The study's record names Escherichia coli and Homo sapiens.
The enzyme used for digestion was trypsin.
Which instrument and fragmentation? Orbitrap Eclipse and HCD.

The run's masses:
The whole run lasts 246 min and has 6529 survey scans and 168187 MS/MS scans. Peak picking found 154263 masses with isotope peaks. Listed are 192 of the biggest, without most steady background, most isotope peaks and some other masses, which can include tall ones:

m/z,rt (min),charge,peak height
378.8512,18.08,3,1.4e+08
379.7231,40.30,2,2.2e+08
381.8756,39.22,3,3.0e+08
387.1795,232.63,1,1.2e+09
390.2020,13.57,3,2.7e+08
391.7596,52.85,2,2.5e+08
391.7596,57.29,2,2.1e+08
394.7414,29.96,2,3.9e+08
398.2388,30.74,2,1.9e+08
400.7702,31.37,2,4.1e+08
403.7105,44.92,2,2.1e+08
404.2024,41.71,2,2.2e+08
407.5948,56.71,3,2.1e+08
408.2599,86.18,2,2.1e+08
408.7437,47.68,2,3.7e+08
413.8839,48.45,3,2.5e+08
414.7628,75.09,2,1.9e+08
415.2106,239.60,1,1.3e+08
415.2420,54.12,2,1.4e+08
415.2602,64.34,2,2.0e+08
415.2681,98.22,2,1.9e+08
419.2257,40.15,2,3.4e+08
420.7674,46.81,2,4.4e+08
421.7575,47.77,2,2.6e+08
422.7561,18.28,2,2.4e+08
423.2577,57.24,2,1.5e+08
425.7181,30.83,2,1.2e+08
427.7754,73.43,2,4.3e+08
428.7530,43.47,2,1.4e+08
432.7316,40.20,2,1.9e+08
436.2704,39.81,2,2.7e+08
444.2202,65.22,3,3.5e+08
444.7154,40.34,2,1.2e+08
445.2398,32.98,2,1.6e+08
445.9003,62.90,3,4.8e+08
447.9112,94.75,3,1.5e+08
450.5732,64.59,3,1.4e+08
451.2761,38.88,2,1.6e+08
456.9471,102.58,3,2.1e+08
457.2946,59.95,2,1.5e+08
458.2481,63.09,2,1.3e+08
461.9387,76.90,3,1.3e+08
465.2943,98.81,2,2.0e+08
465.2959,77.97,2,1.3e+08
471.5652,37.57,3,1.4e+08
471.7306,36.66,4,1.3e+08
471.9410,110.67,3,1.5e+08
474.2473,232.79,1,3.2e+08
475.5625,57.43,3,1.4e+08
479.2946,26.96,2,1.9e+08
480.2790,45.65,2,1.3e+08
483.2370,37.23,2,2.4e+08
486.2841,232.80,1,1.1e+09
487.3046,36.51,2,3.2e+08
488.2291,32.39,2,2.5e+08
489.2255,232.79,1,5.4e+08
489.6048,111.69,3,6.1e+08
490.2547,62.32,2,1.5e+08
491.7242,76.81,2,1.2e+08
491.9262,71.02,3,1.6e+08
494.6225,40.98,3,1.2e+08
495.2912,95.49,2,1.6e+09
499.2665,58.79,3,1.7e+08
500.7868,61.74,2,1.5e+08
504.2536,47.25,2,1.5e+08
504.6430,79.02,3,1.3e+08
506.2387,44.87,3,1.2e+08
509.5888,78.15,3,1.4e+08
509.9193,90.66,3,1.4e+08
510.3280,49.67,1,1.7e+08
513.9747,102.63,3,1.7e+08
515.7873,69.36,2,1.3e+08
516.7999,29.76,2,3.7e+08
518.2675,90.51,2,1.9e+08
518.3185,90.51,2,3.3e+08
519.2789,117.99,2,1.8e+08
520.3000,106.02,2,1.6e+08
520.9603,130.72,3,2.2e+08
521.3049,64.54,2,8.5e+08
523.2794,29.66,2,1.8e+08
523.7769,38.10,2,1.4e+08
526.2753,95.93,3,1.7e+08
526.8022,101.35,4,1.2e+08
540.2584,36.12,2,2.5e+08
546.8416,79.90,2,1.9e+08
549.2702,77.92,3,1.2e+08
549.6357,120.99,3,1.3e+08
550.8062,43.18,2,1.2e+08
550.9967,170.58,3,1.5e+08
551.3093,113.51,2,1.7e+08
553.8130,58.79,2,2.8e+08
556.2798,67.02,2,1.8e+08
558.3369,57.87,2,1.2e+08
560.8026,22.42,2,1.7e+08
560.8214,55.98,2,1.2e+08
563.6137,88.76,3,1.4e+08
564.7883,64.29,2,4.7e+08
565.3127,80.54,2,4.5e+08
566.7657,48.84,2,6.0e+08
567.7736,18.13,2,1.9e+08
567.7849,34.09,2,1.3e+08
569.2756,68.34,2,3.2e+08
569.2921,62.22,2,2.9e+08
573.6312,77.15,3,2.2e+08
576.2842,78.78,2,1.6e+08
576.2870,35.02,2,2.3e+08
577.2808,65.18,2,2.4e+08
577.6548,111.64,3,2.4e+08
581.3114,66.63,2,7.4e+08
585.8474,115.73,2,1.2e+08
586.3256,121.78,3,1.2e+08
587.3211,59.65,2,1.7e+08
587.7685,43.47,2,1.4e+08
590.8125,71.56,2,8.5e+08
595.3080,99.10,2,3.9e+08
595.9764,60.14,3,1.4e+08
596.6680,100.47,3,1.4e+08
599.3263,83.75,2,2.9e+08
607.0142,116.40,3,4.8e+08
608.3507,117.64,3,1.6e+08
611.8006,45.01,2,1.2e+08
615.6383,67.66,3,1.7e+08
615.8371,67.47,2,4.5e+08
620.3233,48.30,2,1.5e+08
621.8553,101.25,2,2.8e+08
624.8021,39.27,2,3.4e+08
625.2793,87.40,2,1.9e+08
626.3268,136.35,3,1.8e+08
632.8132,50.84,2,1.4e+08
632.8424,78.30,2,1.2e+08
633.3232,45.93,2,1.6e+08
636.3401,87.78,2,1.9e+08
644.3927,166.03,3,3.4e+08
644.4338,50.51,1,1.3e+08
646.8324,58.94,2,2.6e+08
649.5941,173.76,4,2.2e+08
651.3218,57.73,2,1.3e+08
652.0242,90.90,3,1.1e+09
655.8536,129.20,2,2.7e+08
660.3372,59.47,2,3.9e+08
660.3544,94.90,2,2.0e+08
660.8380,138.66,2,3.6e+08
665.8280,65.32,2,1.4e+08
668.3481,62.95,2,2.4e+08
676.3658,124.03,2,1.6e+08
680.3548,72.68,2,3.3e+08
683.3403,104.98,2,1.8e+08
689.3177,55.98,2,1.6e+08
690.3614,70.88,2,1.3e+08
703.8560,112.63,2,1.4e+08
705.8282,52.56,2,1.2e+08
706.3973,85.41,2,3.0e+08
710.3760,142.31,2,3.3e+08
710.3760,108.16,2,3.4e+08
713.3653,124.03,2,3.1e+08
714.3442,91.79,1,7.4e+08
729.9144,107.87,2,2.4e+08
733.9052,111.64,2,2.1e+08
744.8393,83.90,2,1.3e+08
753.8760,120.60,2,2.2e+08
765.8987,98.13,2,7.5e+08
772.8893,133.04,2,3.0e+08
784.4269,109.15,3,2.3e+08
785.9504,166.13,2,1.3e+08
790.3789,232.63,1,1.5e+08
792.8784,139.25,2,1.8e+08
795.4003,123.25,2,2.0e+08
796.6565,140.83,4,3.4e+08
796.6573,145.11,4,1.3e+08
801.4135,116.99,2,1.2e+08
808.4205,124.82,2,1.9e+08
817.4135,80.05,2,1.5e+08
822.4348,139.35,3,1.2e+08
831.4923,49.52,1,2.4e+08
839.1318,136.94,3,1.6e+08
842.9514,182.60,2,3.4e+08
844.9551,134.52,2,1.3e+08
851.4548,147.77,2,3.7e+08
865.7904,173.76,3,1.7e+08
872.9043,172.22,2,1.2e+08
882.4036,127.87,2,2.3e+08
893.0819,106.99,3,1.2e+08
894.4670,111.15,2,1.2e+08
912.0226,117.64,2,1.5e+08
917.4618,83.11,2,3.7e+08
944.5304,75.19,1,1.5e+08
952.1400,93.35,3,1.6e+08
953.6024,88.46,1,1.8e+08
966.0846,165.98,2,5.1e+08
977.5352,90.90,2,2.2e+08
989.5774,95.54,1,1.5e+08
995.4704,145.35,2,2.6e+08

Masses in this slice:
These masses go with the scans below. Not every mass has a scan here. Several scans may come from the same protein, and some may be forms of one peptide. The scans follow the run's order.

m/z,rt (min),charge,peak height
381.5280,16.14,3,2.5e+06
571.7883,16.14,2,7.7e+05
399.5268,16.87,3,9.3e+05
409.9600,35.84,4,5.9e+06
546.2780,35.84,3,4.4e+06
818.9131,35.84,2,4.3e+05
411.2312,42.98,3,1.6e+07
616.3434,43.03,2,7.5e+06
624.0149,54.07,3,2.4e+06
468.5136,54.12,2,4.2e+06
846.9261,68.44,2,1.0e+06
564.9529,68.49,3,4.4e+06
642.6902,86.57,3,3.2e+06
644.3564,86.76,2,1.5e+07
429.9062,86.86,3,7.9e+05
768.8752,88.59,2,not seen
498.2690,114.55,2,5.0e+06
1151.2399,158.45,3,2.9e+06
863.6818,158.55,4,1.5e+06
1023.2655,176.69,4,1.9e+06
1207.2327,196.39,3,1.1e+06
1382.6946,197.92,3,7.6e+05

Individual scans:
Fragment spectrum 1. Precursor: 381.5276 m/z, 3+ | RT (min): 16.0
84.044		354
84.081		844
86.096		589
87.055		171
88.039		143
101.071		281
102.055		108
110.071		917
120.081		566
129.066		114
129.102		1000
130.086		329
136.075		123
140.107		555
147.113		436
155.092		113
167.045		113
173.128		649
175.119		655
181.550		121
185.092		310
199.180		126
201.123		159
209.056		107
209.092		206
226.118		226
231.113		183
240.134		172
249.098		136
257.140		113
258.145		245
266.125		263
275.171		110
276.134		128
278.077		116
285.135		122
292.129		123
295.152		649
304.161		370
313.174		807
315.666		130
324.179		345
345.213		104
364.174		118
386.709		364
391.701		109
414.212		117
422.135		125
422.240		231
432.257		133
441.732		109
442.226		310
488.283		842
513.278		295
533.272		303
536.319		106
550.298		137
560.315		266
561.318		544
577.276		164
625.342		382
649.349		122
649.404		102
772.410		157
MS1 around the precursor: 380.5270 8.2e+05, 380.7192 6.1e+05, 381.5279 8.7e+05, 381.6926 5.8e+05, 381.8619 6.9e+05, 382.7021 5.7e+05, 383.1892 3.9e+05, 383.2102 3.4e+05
Top candidate: NQQFHK[+56.0262]ER (0.90)
Protein: Non-POU domain-containing octamer-binding protein (NONO, Q15233)
Explained peaks: y(1) (175.12) | y(2) (304.16) | y(3) (488.28) | y(4) (625.34) | y(4)^2 (313.17) | y(5) (772.41) | y(5)^2 (386.71) | y(6)-H2O^2 (441.73) | y(6)-NH3^2 (442.23) | a(1) (87.06) | Imm-E-H2O (84.04) | Imm-Q (101.07) | Imm-E (102.06) | Imm-H (110.07) | Imm-F (120.08)

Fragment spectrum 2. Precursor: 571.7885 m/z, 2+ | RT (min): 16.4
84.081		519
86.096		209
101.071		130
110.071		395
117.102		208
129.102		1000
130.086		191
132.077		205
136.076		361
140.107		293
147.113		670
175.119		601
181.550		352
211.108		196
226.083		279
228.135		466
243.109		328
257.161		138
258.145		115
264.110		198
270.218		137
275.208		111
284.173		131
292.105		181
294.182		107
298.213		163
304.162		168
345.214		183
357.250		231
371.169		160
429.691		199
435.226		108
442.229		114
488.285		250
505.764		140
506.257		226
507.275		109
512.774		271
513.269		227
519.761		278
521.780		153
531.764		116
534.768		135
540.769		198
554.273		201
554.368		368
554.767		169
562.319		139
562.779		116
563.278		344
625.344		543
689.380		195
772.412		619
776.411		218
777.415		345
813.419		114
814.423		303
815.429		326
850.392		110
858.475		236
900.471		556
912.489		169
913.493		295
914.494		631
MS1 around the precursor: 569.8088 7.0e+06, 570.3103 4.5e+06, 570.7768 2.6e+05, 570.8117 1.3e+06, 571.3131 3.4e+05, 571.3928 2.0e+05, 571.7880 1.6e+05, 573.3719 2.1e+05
The same neutral mass as scan 1, at another charge and at about the same time. Recurring here: that scan's y(1), y(2), y(3), y(4) and y(5).
Top candidate: NQQFHK[+56.0262]ER (0.90)
Protein: Non-POU domain-containing octamer-binding protein (NONO, Q15233)
Explained peaks: y(1) (175.12) | y(2) (304.16) | y(3) (488.29) | y(4) (625.34) | y(5) (772.41) | y(6) (900.47) | b(2) (243.11) | b(3) (371.17) | y(6)-NH3^2 (442.23) | y(7)-H2O^2 (505.76) | y(7)-NH3^2 (506.26) | b(2)-NH3 (226.08) | p-H2O^2 (562.78) | p-NH3^2 (563.28) | Imm-Q (101.07) | Imm-H (110.07)

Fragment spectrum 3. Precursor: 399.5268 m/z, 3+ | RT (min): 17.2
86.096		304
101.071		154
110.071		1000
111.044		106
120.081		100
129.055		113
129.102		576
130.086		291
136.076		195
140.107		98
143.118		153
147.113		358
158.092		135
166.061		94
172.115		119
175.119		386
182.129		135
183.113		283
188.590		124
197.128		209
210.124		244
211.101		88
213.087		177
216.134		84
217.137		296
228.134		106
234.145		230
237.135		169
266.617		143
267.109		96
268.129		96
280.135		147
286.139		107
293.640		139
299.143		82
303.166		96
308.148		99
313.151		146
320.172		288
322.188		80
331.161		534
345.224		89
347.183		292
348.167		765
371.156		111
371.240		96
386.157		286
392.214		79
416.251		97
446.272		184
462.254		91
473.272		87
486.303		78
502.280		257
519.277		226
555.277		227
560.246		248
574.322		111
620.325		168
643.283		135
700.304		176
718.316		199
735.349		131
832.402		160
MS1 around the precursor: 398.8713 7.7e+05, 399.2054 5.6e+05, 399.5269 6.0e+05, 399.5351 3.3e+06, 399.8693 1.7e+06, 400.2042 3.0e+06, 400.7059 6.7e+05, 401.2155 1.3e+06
Top candidate: HEHQVM[+15.9949]LMR (0.80); alternatively HEHQVMLM[+15.9949]R (0.20)
Protein: Non-POU domain-containing octamer-binding protein (NONO, Q15233)
Explained peaks for the leading candidate: y(1) (175.12) | y(3)^2 (210.12) | b(2) (267.11) | b(4)^2 (266.62) | y(1)-NH3 (158.09) | y(4)-CH4SO (502.28) | b(3)-H2O (386.16) | Imm-L/I (86.10) | Imm-Q (101.07) | Imm-H (110.07)

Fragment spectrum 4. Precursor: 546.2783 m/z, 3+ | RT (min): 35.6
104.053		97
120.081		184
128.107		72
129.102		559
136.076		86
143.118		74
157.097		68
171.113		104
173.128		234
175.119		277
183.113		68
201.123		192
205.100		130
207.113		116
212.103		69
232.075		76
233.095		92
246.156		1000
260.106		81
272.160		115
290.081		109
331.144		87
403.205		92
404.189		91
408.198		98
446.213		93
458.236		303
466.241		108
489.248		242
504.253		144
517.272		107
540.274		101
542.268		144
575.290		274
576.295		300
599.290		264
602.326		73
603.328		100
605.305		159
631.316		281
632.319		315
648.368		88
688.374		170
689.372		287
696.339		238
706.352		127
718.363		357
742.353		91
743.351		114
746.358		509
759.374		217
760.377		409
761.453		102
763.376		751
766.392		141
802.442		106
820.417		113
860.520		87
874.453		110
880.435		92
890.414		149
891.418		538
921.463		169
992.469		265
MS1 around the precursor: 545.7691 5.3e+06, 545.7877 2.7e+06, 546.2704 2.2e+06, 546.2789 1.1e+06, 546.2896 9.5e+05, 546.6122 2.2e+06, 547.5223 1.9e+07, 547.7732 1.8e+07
Top candidate: RQQEGFKGTFPDAR (0.99)
Protein: Non-POU domain-containing octamer-binding protein (NONO, Q15233)
Explained peaks: y(1) (175.12) | y(2) (246.16) | y(4) (458.24) | y(5) (605.31) | y(6) (706.35) | y(7) (763.38) | b(4) (542.27) | b(5) (599.29) | b(6) (746.36) | b(7) (874.45) | b(8)^2 (466.24) | b(12)^2 (696.34) | a(6) (718.36) | p-H2O^3 (540.27) | Imm-F (120.08)
Probably co-isolated: VTMQNLNDR, 2+, precursor 545.77. Ions: b(2) (201.12) | y(3) (404.19) | y(4) (517.27) | y(5) (631.32) | y(6) (759.37) | y(7) (890.41)

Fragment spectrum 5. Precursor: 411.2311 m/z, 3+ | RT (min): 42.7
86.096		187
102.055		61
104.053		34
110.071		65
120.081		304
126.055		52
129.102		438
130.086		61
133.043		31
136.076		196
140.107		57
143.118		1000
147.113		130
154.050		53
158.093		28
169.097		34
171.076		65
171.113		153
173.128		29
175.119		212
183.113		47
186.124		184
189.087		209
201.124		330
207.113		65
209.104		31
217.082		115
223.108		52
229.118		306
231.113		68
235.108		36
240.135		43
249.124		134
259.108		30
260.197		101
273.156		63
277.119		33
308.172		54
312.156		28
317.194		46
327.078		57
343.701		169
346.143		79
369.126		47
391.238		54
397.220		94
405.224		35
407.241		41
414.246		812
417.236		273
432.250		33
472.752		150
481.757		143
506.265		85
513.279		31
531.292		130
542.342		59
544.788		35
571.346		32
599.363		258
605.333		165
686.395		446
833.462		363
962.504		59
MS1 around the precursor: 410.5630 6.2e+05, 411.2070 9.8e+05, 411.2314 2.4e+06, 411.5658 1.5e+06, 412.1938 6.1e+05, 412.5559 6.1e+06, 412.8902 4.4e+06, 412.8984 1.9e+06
Top candidate: GIVEFSGKPAAR (0.99)
Protein: Non-POU domain-containing octamer-binding protein (NONO, Q15233)
Explained peaks: y(1) (175.12) | y(3) (317.19) | y(4) (414.25) | y(5) (542.34) | y(6) (599.36) | y(7) (686.40) | y(7)^2 (343.70) | y(8) (833.46) | y(8)^2 (417.24) | y(9) (962.50) | y(9)^2 (481.76) | y(10)^2 (531.29) | b(2) (171.11) | y(1)-NH3 (158.09) | y(4)-NH3 (397.22) | y(9)-H2O^2 (472.75) | a(2) (143.12) | p-H2O^3 (405.22) | int PA (169.10) | int GK (186.12) | int VE-CO (201.12) | int FS-CO (207.11) | int VE (229.12) | int FS (235.11) | int PAA (240.14) | int EF-CO (249.12) | int EF-H2O (259.11) | int SGK (273.16) | int EF (277.12) | Imm-L/I (86.10) | Imm-E (102.06) | Imm-F (120.08)

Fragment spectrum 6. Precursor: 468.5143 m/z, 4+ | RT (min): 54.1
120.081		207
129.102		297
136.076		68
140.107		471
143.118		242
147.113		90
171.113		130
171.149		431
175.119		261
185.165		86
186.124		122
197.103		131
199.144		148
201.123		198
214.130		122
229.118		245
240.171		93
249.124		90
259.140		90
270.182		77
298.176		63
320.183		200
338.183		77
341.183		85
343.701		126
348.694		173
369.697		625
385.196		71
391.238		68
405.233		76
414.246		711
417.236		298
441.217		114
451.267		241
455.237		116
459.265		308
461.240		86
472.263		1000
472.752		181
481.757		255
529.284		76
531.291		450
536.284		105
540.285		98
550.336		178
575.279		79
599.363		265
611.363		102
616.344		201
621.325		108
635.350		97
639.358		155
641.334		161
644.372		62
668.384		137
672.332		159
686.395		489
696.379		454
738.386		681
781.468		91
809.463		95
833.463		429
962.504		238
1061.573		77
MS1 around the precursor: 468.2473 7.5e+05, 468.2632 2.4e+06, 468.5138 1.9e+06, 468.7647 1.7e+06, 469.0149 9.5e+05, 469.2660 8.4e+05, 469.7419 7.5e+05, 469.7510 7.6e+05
Top candidate: GRPSGK[+56.0262]GIVEFSGKPAAR with an M+1 precursor (0.90)
Protein: Non-POU domain-containing octamer-binding protein (NONO, Q15233)
Explained peaks: y(1) (175.12) | y(4) (414.25) | y(6) (599.36) | y(7) (686.40) | y(7)^2 (343.70) | y(8) (833.46) | y(8)^2 (417.24) | y(9) (962.50) | y(9)^2 (481.76) | y(10) (1061.57) | y(10)^2 (531.29) | y(12)^2 (616.34) | b(2) (214.13) | b(5) (455.24) | b(6) (639.36) | b(6)^2 (320.18) | b(7) (696.38) | b(7)^2 (348.69) | b(8) (809.46) | b(8)^2 (405.23) | y(7)-H2O (668.38) | y(9)-H2O^2 (472.75) | b(2)-NH3 (197.10) | a(6) (611.36) | a(8) (781.47) | int GI-CO (143.12) | int GI (171.11) | int GK (186.12) | int VE-CO (201.12) | int VE (229.12) | int GIV (270.18) | Imm-F (120.08)

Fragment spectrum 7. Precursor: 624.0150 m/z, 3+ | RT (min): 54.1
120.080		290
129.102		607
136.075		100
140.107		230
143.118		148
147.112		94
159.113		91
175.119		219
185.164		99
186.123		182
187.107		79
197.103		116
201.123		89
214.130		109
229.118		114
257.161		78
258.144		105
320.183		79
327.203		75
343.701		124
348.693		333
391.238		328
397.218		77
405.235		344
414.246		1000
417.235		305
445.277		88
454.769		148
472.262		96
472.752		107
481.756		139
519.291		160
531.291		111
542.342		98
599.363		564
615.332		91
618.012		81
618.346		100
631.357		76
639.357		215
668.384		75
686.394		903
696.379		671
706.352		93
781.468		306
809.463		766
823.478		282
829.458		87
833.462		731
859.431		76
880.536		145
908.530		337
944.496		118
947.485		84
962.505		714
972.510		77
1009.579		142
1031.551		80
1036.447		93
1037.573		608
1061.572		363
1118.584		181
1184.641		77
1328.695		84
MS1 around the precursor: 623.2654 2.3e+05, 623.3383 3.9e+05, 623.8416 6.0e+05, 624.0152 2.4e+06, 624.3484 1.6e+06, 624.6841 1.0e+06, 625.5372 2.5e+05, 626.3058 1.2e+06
Against scan 5, the neutral mass is about 638.35 Da heavier. Recurring here: scan 5's y(6), y(7), y(7)^2, y(8), y(8)^2, y(9), y(9)^2 and y(10)^2. Moved by the same mass: that scan's b(2) to 809.46 (b(8) here).
Top candidate: GRPSGK[+56.0262]GIVEFSGKPAAR (0.90)
Protein: Non-POU domain-containing octamer-binding protein (NONO, Q15233)
Explained peaks: y(1) (175.12) | y(4) (414.25) | y(5) (542.34) | y(6) (599.36) | y(7) (686.39) | y(7)^2 (343.70) | y(8) (833.46) | y(8)^2 (417.24) | y(9) (962.51) | y(9)^2 (481.76) | y(10) (1061.57) | y(10)^2 (531.29) | b(2) (214.13) | b(6) (639.36) | b(6)^2 (320.18) | b(7) (696.38) | b(7)^2 (348.69) | b(8) (809.46) | b(8)^2 (405.24) | b(9) (908.53) | b(9)^2 (454.77) | b(10) (1037.57) | b(10)^2 (519.29) | b(11) (1184.64) | b(13) (1328.70) | y(4)-NH3 (397.22) | y(7)-H2O (668.38) | y(9)-H2O (944.50) | y(9)-H2O^2 (472.75) | b(2)-NH3 (197.10) | a(8) (781.47) | a(9) (880.54) | a(10) (1009.58) | p-H2O^3 (618.01) | int GK (186.12) | int VE-CO (201.12) | int VE (229.12) | Imm-F (120.08) | p-H2O^3 13C (618.35)

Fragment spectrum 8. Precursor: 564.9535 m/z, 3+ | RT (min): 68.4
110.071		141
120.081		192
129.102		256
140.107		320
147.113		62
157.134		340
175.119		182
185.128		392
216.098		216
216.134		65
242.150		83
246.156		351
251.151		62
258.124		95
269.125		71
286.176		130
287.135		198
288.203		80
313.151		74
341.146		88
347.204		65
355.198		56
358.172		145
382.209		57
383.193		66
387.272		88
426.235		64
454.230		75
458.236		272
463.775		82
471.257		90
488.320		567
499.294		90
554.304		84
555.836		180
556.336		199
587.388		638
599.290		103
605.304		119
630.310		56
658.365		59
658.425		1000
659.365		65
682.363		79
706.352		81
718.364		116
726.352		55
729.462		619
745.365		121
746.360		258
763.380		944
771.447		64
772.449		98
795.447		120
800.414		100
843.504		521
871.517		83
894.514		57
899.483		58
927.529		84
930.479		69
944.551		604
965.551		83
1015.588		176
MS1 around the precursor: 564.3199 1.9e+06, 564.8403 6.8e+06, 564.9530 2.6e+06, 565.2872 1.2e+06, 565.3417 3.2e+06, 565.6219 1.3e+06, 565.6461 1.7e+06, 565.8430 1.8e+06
Relative to scan 4, this peptide measures about 56.03 Da heavier. Recurring here: that scan's b(5), b(6), y(1), y(2), y(4), y(5), y(6) and y(7). Shifted by that mass: that scan's b(7) to 930.48.
Top candidate: RQQEGFK[+56.0262]GTFPDAR (0.90)
Protein: Non-POU domain-containing octamer-binding protein (NONO, Q15233)
Explained peaks: y(1) (175.12) | y(2) (246.16) | y(4) (458.24) | y(5) (605.30) | y(6) (706.35) | y(7) (763.38) | b(5) (599.29) | b(6) (746.36) | b(7) (930.48) | y(7)-H2O (745.37) | a(6) (718.36) | Imm-F (120.08)

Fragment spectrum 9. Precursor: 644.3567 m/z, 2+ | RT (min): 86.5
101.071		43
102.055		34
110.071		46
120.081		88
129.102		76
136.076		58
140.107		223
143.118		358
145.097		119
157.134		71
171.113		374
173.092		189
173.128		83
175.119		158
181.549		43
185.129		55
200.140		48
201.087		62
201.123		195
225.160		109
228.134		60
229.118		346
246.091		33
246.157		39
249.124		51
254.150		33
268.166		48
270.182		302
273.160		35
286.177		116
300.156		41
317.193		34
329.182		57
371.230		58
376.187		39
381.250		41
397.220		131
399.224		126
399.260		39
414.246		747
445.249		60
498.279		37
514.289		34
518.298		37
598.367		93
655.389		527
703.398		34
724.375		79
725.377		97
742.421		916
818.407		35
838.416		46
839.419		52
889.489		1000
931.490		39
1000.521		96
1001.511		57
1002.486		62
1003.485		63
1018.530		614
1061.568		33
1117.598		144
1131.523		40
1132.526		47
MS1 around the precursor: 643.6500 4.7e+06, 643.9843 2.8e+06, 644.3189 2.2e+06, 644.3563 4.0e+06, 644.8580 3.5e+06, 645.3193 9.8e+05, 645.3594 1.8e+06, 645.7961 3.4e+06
Against scan 5, the neutral mass is about 56.03 Da heavier. Shared peaks include scan 5's b(2), y(1), y(3) and y(4). Moved by the same mass, divided by the ion's charge: scan 5's y(5) to 598.37, y(6) to 655.39, y(7) to 742.42, y(8) to 889.49, y(8)^2 to 445.25.
Top candidate: GIVEFSGK[+56.0262]PAAR (0.90)
Protein: Non-POU domain-containing octamer-binding protein (NONO, Q15233)
Explained peaks: y(1) (175.12) | y(2) (246.16) | y(3) (317.19) | y(4) (414.25) | y(5) (598.37) | y(6) (655.39) | y(7) (742.42) | y(8) (889.49) | y(8)^2 (445.25) | y(9) (1018.53) | y(10) (1117.60) | b(2) (171.11) | b(3) (270.18) | b(4) (399.22) | y(4)-NH3 (397.22) | y(9)-H2O (1000.52) | y(9)-NH3 (1001.51) | a(2) (143.12) | a(4) (371.23) | int VE-CO (201.12) | int VE (229.12) | int SGK[+56.0262] (329.18) | int VEF (376.19) | Imm-E (102.06) | Imm-F (120.08)

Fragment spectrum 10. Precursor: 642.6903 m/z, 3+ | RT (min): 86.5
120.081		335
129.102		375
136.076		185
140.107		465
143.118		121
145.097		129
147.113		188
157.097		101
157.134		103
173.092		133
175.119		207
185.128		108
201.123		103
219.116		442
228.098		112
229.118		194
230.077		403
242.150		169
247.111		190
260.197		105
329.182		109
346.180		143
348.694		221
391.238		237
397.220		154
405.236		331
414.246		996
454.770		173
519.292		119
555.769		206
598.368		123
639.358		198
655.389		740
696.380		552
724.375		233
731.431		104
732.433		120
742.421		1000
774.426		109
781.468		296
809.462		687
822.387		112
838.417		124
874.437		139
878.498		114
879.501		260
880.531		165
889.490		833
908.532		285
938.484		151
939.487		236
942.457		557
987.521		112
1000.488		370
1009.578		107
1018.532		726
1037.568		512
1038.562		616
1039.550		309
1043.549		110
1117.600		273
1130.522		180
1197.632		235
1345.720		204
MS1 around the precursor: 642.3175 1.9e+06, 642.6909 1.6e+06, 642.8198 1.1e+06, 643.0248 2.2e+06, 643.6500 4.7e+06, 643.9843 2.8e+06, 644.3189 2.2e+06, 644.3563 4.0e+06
Relative to scan 7, this peptide measures about 56.03 Da heavier. The peaks in common include that scan's b(8), b(8)^2, b(9), b(9)^2, b(10), b(10)^2, y(1) and y(4). Shifted by that mass: scan 7's y(5) to 598.37, y(6) to 655.39, y(7) to 742.42, y(8) to 889.49, y(9) to 1018.53.
Top candidate: GRPSGK[+56.0262]GIVEFSGK[+56.0262]PAAR (0.90)
Protein: Non-POU domain-containing octamer-binding protein (NONO, Q15233)
Explained peaks: y(1) (175.12) | y(4) (414.25) | y(5) (598.37) | y(6) (655.39) | y(7) (742.42) | y(8) (889.49) | y(9) (1018.53) | y(10) (1117.60) | b(6) (639.36) | b(7) (696.38) | b(7)^2 (348.69) | b(8) (809.46) | b(8)^2 (405.24) | b(9) (908.53) | b(9)^2 (454.77) | b(10) (1037.57) | b(10)^2 (519.29) | y(4)-NH3 (397.22) | b(5)-H2O^2 (219.12) | a(8) (781.47) | a(10) (1009.58) | int VE-CO (201.12) | int VE (229.12) | int GK[+56.0262] (242.15) | int SGK[+56.0262] (329.18) | Imm-F (120.08)

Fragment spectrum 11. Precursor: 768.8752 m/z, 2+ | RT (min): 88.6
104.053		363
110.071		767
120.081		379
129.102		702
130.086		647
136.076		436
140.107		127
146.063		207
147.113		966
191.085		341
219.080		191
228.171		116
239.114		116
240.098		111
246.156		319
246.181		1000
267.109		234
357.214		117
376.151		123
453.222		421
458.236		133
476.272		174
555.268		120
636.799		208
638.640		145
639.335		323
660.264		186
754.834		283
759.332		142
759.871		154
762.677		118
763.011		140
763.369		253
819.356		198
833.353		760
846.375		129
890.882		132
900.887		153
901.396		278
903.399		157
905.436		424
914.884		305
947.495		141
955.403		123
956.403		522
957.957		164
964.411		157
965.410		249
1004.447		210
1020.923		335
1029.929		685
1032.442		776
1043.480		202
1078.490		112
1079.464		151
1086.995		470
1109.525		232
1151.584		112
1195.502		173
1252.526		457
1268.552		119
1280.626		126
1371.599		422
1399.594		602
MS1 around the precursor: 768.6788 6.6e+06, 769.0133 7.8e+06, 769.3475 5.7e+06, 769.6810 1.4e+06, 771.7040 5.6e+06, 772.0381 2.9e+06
Top candidate: QQEGFK[+56.0262]GTFPDAR (0.40)
Protein: Non-POU domain-containing octamer-binding protein (NONO, Q15233), if the peptide is right
Explained peaks: y(2) (246.16) | y(4) (458.24) | y(7) (763.37) | y(8) (947.50) | y(10) (1151.58) | y(11) (1280.63) | b(2)-H2O (239.11) | b(2)-NH3 (240.10) | p-H2O^2 (759.87) | Imm-F (120.08)

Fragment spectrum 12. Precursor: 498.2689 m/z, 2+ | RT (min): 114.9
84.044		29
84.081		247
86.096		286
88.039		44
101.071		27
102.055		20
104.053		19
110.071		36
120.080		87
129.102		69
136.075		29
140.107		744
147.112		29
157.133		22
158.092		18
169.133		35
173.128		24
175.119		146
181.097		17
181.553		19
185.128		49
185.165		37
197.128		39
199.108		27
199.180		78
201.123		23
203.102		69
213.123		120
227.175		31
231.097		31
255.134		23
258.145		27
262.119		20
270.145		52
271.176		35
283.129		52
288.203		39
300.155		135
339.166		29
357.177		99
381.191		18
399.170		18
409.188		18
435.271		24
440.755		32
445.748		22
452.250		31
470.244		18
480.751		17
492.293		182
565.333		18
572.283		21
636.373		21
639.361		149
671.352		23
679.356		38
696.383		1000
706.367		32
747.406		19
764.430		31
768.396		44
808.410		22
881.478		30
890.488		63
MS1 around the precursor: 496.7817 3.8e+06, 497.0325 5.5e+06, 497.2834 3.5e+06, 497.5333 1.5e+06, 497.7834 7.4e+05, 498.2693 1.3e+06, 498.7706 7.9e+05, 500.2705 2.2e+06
Top candidate: DK[+56.0262]GFGFIR (0.90)
Protein: Non-POU domain-containing octamer-binding protein (NONO, Q15233)
Explained peaks: y(1) (175.12) | y(2) (288.20) | y(3) (435.27) | y(4) (492.29) | y(5) (639.36) | y(6) (696.38) | y(7)^2 (440.76) | b(2) (300.16) | b(3) (357.18) | y(1)-NH3 (158.09) | y(2)-NH3 (271.18) | y(6)-NH3 (679.36) | b(2)-NH3 (283.13) | b(3)-H2O (339.17) | a(1) (88.04) | int GFG (262.12) | int GFGF (409.19) | Imm-L/I (86.10) | Imm-F (120.08)

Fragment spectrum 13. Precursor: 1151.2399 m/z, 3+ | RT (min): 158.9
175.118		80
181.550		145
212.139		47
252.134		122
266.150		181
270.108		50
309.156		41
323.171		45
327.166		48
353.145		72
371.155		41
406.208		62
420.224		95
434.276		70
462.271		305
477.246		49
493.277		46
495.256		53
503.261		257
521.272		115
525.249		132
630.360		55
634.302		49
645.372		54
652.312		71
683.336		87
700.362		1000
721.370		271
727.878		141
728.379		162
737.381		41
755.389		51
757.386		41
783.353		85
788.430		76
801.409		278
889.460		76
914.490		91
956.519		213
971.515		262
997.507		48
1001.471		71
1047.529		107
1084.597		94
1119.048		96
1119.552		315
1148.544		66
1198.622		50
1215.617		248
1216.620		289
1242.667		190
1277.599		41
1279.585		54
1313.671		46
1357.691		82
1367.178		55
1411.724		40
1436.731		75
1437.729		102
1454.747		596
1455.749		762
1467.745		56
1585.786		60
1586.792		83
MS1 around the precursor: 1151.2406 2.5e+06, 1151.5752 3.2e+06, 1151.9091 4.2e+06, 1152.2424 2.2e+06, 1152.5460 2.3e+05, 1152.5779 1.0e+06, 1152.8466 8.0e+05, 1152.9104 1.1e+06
Top candidate: GAMPPAPVPAGTPAPPGPATMMPDGTLGLTPPTTER (0.90)
Protein: Non-POU domain-containing octamer-binding protein (NONO, Q15233)
Explained peaks: y(1) (175.12) | y(6) (700.36) | y(7) (801.41) | y(8) (914.49) | y(9) (971.52) | y(10) (1084.60) | y(12) (1242.67) | y(13) (1357.69) | y(14) (1454.75) | y(14)^2 (727.88) | y(15) (1585.79) | y(22)^2 (1119.05) | b(6) (525.25) | b(8) (721.37) | b(10) (889.46) | b(12) (1047.53) | b(14) (1215.62) | y(6)-NH3 (683.34) | y(14)-H2O (1436.73) | y(14)-NH3 (1437.73) | int PPG (252.13) | int PPA (266.15) | int PDG (270.11) | int APPG (323.17) | int PAGT (327.17) | int PDGT (371.16) | int PAPPG (420.22) | int PPAPV (462.27) | int PAGTPA (495.26) | int PPGPAT (521.27) | y(14)^2 13C (728.38) | b(14) 13C (1216.62) | y(14) 13C (1455.75) | y(15) 13C (1586.79)

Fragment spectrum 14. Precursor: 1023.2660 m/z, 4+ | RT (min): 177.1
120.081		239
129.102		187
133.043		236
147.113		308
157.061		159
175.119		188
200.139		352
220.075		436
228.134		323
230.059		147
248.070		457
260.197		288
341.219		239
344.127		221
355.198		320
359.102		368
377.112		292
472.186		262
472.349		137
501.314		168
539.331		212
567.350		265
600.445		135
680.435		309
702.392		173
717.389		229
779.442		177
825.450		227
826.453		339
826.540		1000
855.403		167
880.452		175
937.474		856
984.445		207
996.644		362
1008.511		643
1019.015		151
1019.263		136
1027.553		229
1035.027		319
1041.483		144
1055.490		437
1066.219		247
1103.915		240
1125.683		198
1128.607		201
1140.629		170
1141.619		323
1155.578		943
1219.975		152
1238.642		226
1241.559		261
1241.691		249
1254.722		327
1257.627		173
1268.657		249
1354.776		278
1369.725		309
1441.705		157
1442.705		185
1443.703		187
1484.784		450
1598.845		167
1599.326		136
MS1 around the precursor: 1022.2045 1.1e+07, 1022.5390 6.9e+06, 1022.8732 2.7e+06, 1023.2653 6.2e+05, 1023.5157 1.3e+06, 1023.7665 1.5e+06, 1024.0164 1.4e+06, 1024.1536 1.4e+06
Top candidate: C[+57.0215]SEGSFLLTTFPRPVTVEPMDQLDDEEGLPEKLVIK (0.90)
Protein: Non-POU domain-containing octamer-binding protein (NONO, Q15233)
Explained peaks: y(1) (147.11) | y(2) (260.20) | y(4) (472.35) | y(5) (600.45) | y(7) (826.54) | y(9) (996.64) | y(10) (1125.68) | y(11) (1254.72) | y(13) (1484.78) | y(18)^2 (1035.03) | y(28)^3 (1066.22) | y(29)^3 (1103.92) | y(30)^3 (1141.62) | y(33)^3 (1238.64) | b(2) (248.07) | b(3) (377.11) | y(1)-H2O (129.10) | b(2)-H2O (230.06) | b(3)-H2O (359.10) | a(1) (133.04) | a(2) (220.08) | p-NH3^4 (1019.02) | int PMD (344.13) | int PEK (355.20) | int PMDQ (472.19) | int PEKLV (567.35) | int PEKLVI (680.44) | Imm-F (120.08) | p-NH3^4 13C (1019.26)
Probably co-isolated: AEPPQC[+57.0215]TSLAWSADGQTLFAGYTDNLVR, 3+, precursor 1023.49. Ions: y(1) (175.12) | y(4) (501.31) | y(6) (717.39) | y(7) (880.45) | y(8) (937.47) | b(9) (984.45) | y(9) (1008.51) | b(10) (1055.49) | y(10) (1155.58) | b(11) (1241.56) | y(11) (1268.66)

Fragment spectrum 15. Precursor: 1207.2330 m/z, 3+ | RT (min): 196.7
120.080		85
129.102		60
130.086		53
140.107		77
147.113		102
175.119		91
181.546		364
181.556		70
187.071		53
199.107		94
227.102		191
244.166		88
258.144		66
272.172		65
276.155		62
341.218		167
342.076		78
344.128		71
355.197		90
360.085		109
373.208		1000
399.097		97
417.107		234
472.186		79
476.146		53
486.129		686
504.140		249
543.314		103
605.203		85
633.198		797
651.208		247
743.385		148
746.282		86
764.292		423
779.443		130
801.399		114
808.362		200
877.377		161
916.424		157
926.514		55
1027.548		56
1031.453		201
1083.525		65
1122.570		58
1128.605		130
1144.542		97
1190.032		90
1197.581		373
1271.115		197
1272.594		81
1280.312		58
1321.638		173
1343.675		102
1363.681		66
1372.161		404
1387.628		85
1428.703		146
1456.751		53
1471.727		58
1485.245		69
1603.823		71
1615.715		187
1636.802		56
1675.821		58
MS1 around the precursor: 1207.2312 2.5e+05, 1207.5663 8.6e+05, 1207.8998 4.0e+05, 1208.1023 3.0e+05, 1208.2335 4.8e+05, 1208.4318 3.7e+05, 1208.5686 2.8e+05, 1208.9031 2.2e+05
Top candidate: C[+39.9949]SEGSFLLTTFPRPVTVEPMDQLDDEEGLPEK (0.70)
Protein: Non-POU domain-containing octamer-binding protein (NONO, Q15233), if the peptide is right
Explained peaks: y(1) (147.11) | y(2) (276.16) | y(3) (373.21) | y(5) (543.31) | y(7) (801.40) | y(8) (916.42) | y(9) (1031.45) | y(10) (1144.54) | y(11) (1272.59) | y(12) (1387.63) | y(14) (1615.72) | y(14)^2 (808.36) | y(21)^2 (1197.58) | y(22)^2 (1271.12) | y(23)^2 (1321.64) | y(24)^2 (1372.16) | y(25)^2 (1428.70) | y(26)^2 (1485.25) | b(3) (360.09) | b(4) (417.11) | b(5) (504.14) | b(6) (651.21) | b(7) (764.29) | b(8) (877.38) | b(15) (1675.82) | y(1)-H2O (129.10) | y(1)-NH3 (130.09) | y(2)-H2O (258.14) | y(3)-H2O (355.20) | b(3)-H2O (342.08) | b(4)-H2O (399.10) | b(5)-H2O (486.13) | b(6)-H2O (633.20) | b(7)-H2O (746.28) | a(5) (476.15) | int EG (187.07) | int EP-CO (199.11) | int EP (227.10) | int PMD (344.13) | int PMDQ (472.19) | Imm-F (120.08)

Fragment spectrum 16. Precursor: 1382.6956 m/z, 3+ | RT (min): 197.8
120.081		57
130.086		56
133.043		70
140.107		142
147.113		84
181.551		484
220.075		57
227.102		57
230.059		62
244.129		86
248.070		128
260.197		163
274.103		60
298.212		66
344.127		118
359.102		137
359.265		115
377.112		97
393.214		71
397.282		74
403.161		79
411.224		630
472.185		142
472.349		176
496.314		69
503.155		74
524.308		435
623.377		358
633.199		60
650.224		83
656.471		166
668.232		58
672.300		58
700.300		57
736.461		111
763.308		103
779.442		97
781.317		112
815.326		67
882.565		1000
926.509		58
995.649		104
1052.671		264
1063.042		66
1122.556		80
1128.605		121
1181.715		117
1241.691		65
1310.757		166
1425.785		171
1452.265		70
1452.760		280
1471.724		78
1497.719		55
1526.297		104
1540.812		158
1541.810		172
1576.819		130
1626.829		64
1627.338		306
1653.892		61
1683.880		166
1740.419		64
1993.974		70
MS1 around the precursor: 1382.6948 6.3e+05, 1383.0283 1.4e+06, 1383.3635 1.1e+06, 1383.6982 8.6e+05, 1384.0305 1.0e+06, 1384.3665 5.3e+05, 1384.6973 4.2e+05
Compared with scan 14, this peptide measures about 56.03 Da heavier. The peaks in common include scan 14's b(2), b(3), y(1), y(2) and y(4). Shifted by that mass: that scan's y(5) to 656.47, y(7) to 882.57, y(9) to 1052.67, y(10) to 1181.72, y(11) to 1310.76.
Top candidate: C[+57.0215]SEGSFLLTTFPRPVTVEPMDQLDDEEGLPEK[+56.0262]LVIK (0.90)
Protein: Non-POU domain-containing octamer-binding protein (NONO, Q15233)
Explained peaks: y(1) (147.11) | y(2) (260.20) | y(3) (359.27) | y(4) (472.35) | y(5) (656.47) | y(7) (882.57) | y(8) (995.65) | y(9) (1052.67) | y(10) (1181.72) | y(11) (1310.76) | y(12) (1425.79) | y(13) (1540.81) | y(14) (1653.89) | y(18)^2 (1063.04) | y(25)^2 (1452.27) | y(28)^2 (1626.83) | b(2) (248.07) | b(3) (377.11) | b(6) (668.23) | b(7) (781.32) | y(1)-NH3 (130.09) | b(2)-H2O (230.06) | b(3)-H2O (359.10) | b(5)-H2O (503.16) | b(6)-H2O (650.22) | b(7)-H2O (763.31) | a(1) (133.04) | a(2) (220.08) | int EP (227.10) | int SEG (274.10) | int K[+56.0262]L (298.21) | int PMD (344.13) | int PEK[+56.0262]-H2O (393.21) | int K[+56.0262]LV (397.28) | int PEK[+56.0262] (411.22) | int PMDQ (472.19) | int LPEK[+56.0262] (524.31) | int PEK[+56.0262]LV (623.38) | int PMDQLD (700.30) | int PEK[+56.0262]LVI (736.46) | Imm-F (120.08) | y(13) 13C (1541.81)

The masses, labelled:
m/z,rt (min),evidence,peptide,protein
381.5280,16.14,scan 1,NQQFHK[+56.0262]ER,NONO
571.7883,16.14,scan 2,NQQFHK[+56.0262]ER,NONO
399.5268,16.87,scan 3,HEHQVM[+15.9949]LMR (site uncertain),NONO
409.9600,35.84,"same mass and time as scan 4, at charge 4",RQQEGFKGTFPDAR,NONO
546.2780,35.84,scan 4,RQQEGFKGTFPDAR,NONO
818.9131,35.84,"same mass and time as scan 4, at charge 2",RQQEGFKGTFPDAR,NONO
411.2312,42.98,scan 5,GIVEFSGKPAAR,NONO
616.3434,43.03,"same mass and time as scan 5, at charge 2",GIVEFSGKPAAR,NONO
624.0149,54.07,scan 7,GRPSGK[+56.0262]GIVEFSGKPAAR,NONO
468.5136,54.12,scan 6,GRPSGK[+56.0262]GIVEFSGKPAAR with an M+1 precursor,NONO
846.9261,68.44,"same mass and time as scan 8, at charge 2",RQQEGFK[+56.0262]GTFPDAR,NONO
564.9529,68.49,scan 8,RQQEGFK[+56.0262]GTFPDAR,NONO
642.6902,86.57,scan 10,GRPSGK[+56.0262]GIVEFSGK[+56.0262]PAAR,NONO
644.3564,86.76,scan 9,GIVEFSGK[+56.0262]PAAR,NONO
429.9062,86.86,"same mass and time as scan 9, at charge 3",GIVEFSGK[+56.0262]PAAR,NONO
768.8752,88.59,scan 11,QQEGFK[+56.0262]GTFPDAR (only a guess),"NONO, if the peptide is right"
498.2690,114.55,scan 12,DK[+56.0262]GFGFIR,NONO
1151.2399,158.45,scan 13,GAMPPAPVPAGTPAPPGPATMMPDGTLGLTPPTTER,NONO
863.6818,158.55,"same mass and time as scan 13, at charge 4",GAMPPAPVPAGTPAPPGPATMMPDGTLGLTPPTTER,NONO
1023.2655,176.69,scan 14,C[+57.0215]SEGSFLLTTFPRPVTVEPMDQLDDEEGLPEKLVIK,NONO
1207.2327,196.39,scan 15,C[+39.9949]SEGSFLLTTFPRPVTVEPMDQLDDEEGLPEK (uncertain),"NONO, if the peptide is right"
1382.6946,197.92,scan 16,C[+57.0215]SEGSFLLTTFPRPVTVEPMDQLDDEEGLPEK[+56.0262]LVIK,NONO

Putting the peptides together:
- Scans 1, 2, 3, 4, 5, 6, 7, 8, 9, 10, 12, 13, 14 and 16: 8 peptides of Non-POU domain-containing octamer-binding protein (NONO, Q15233). These scans cover residues 108-115, 185-202, 208-251, 305-313, 365-378 and 399-434 of its 471 residues. Scans 11 and 15 may belong here too.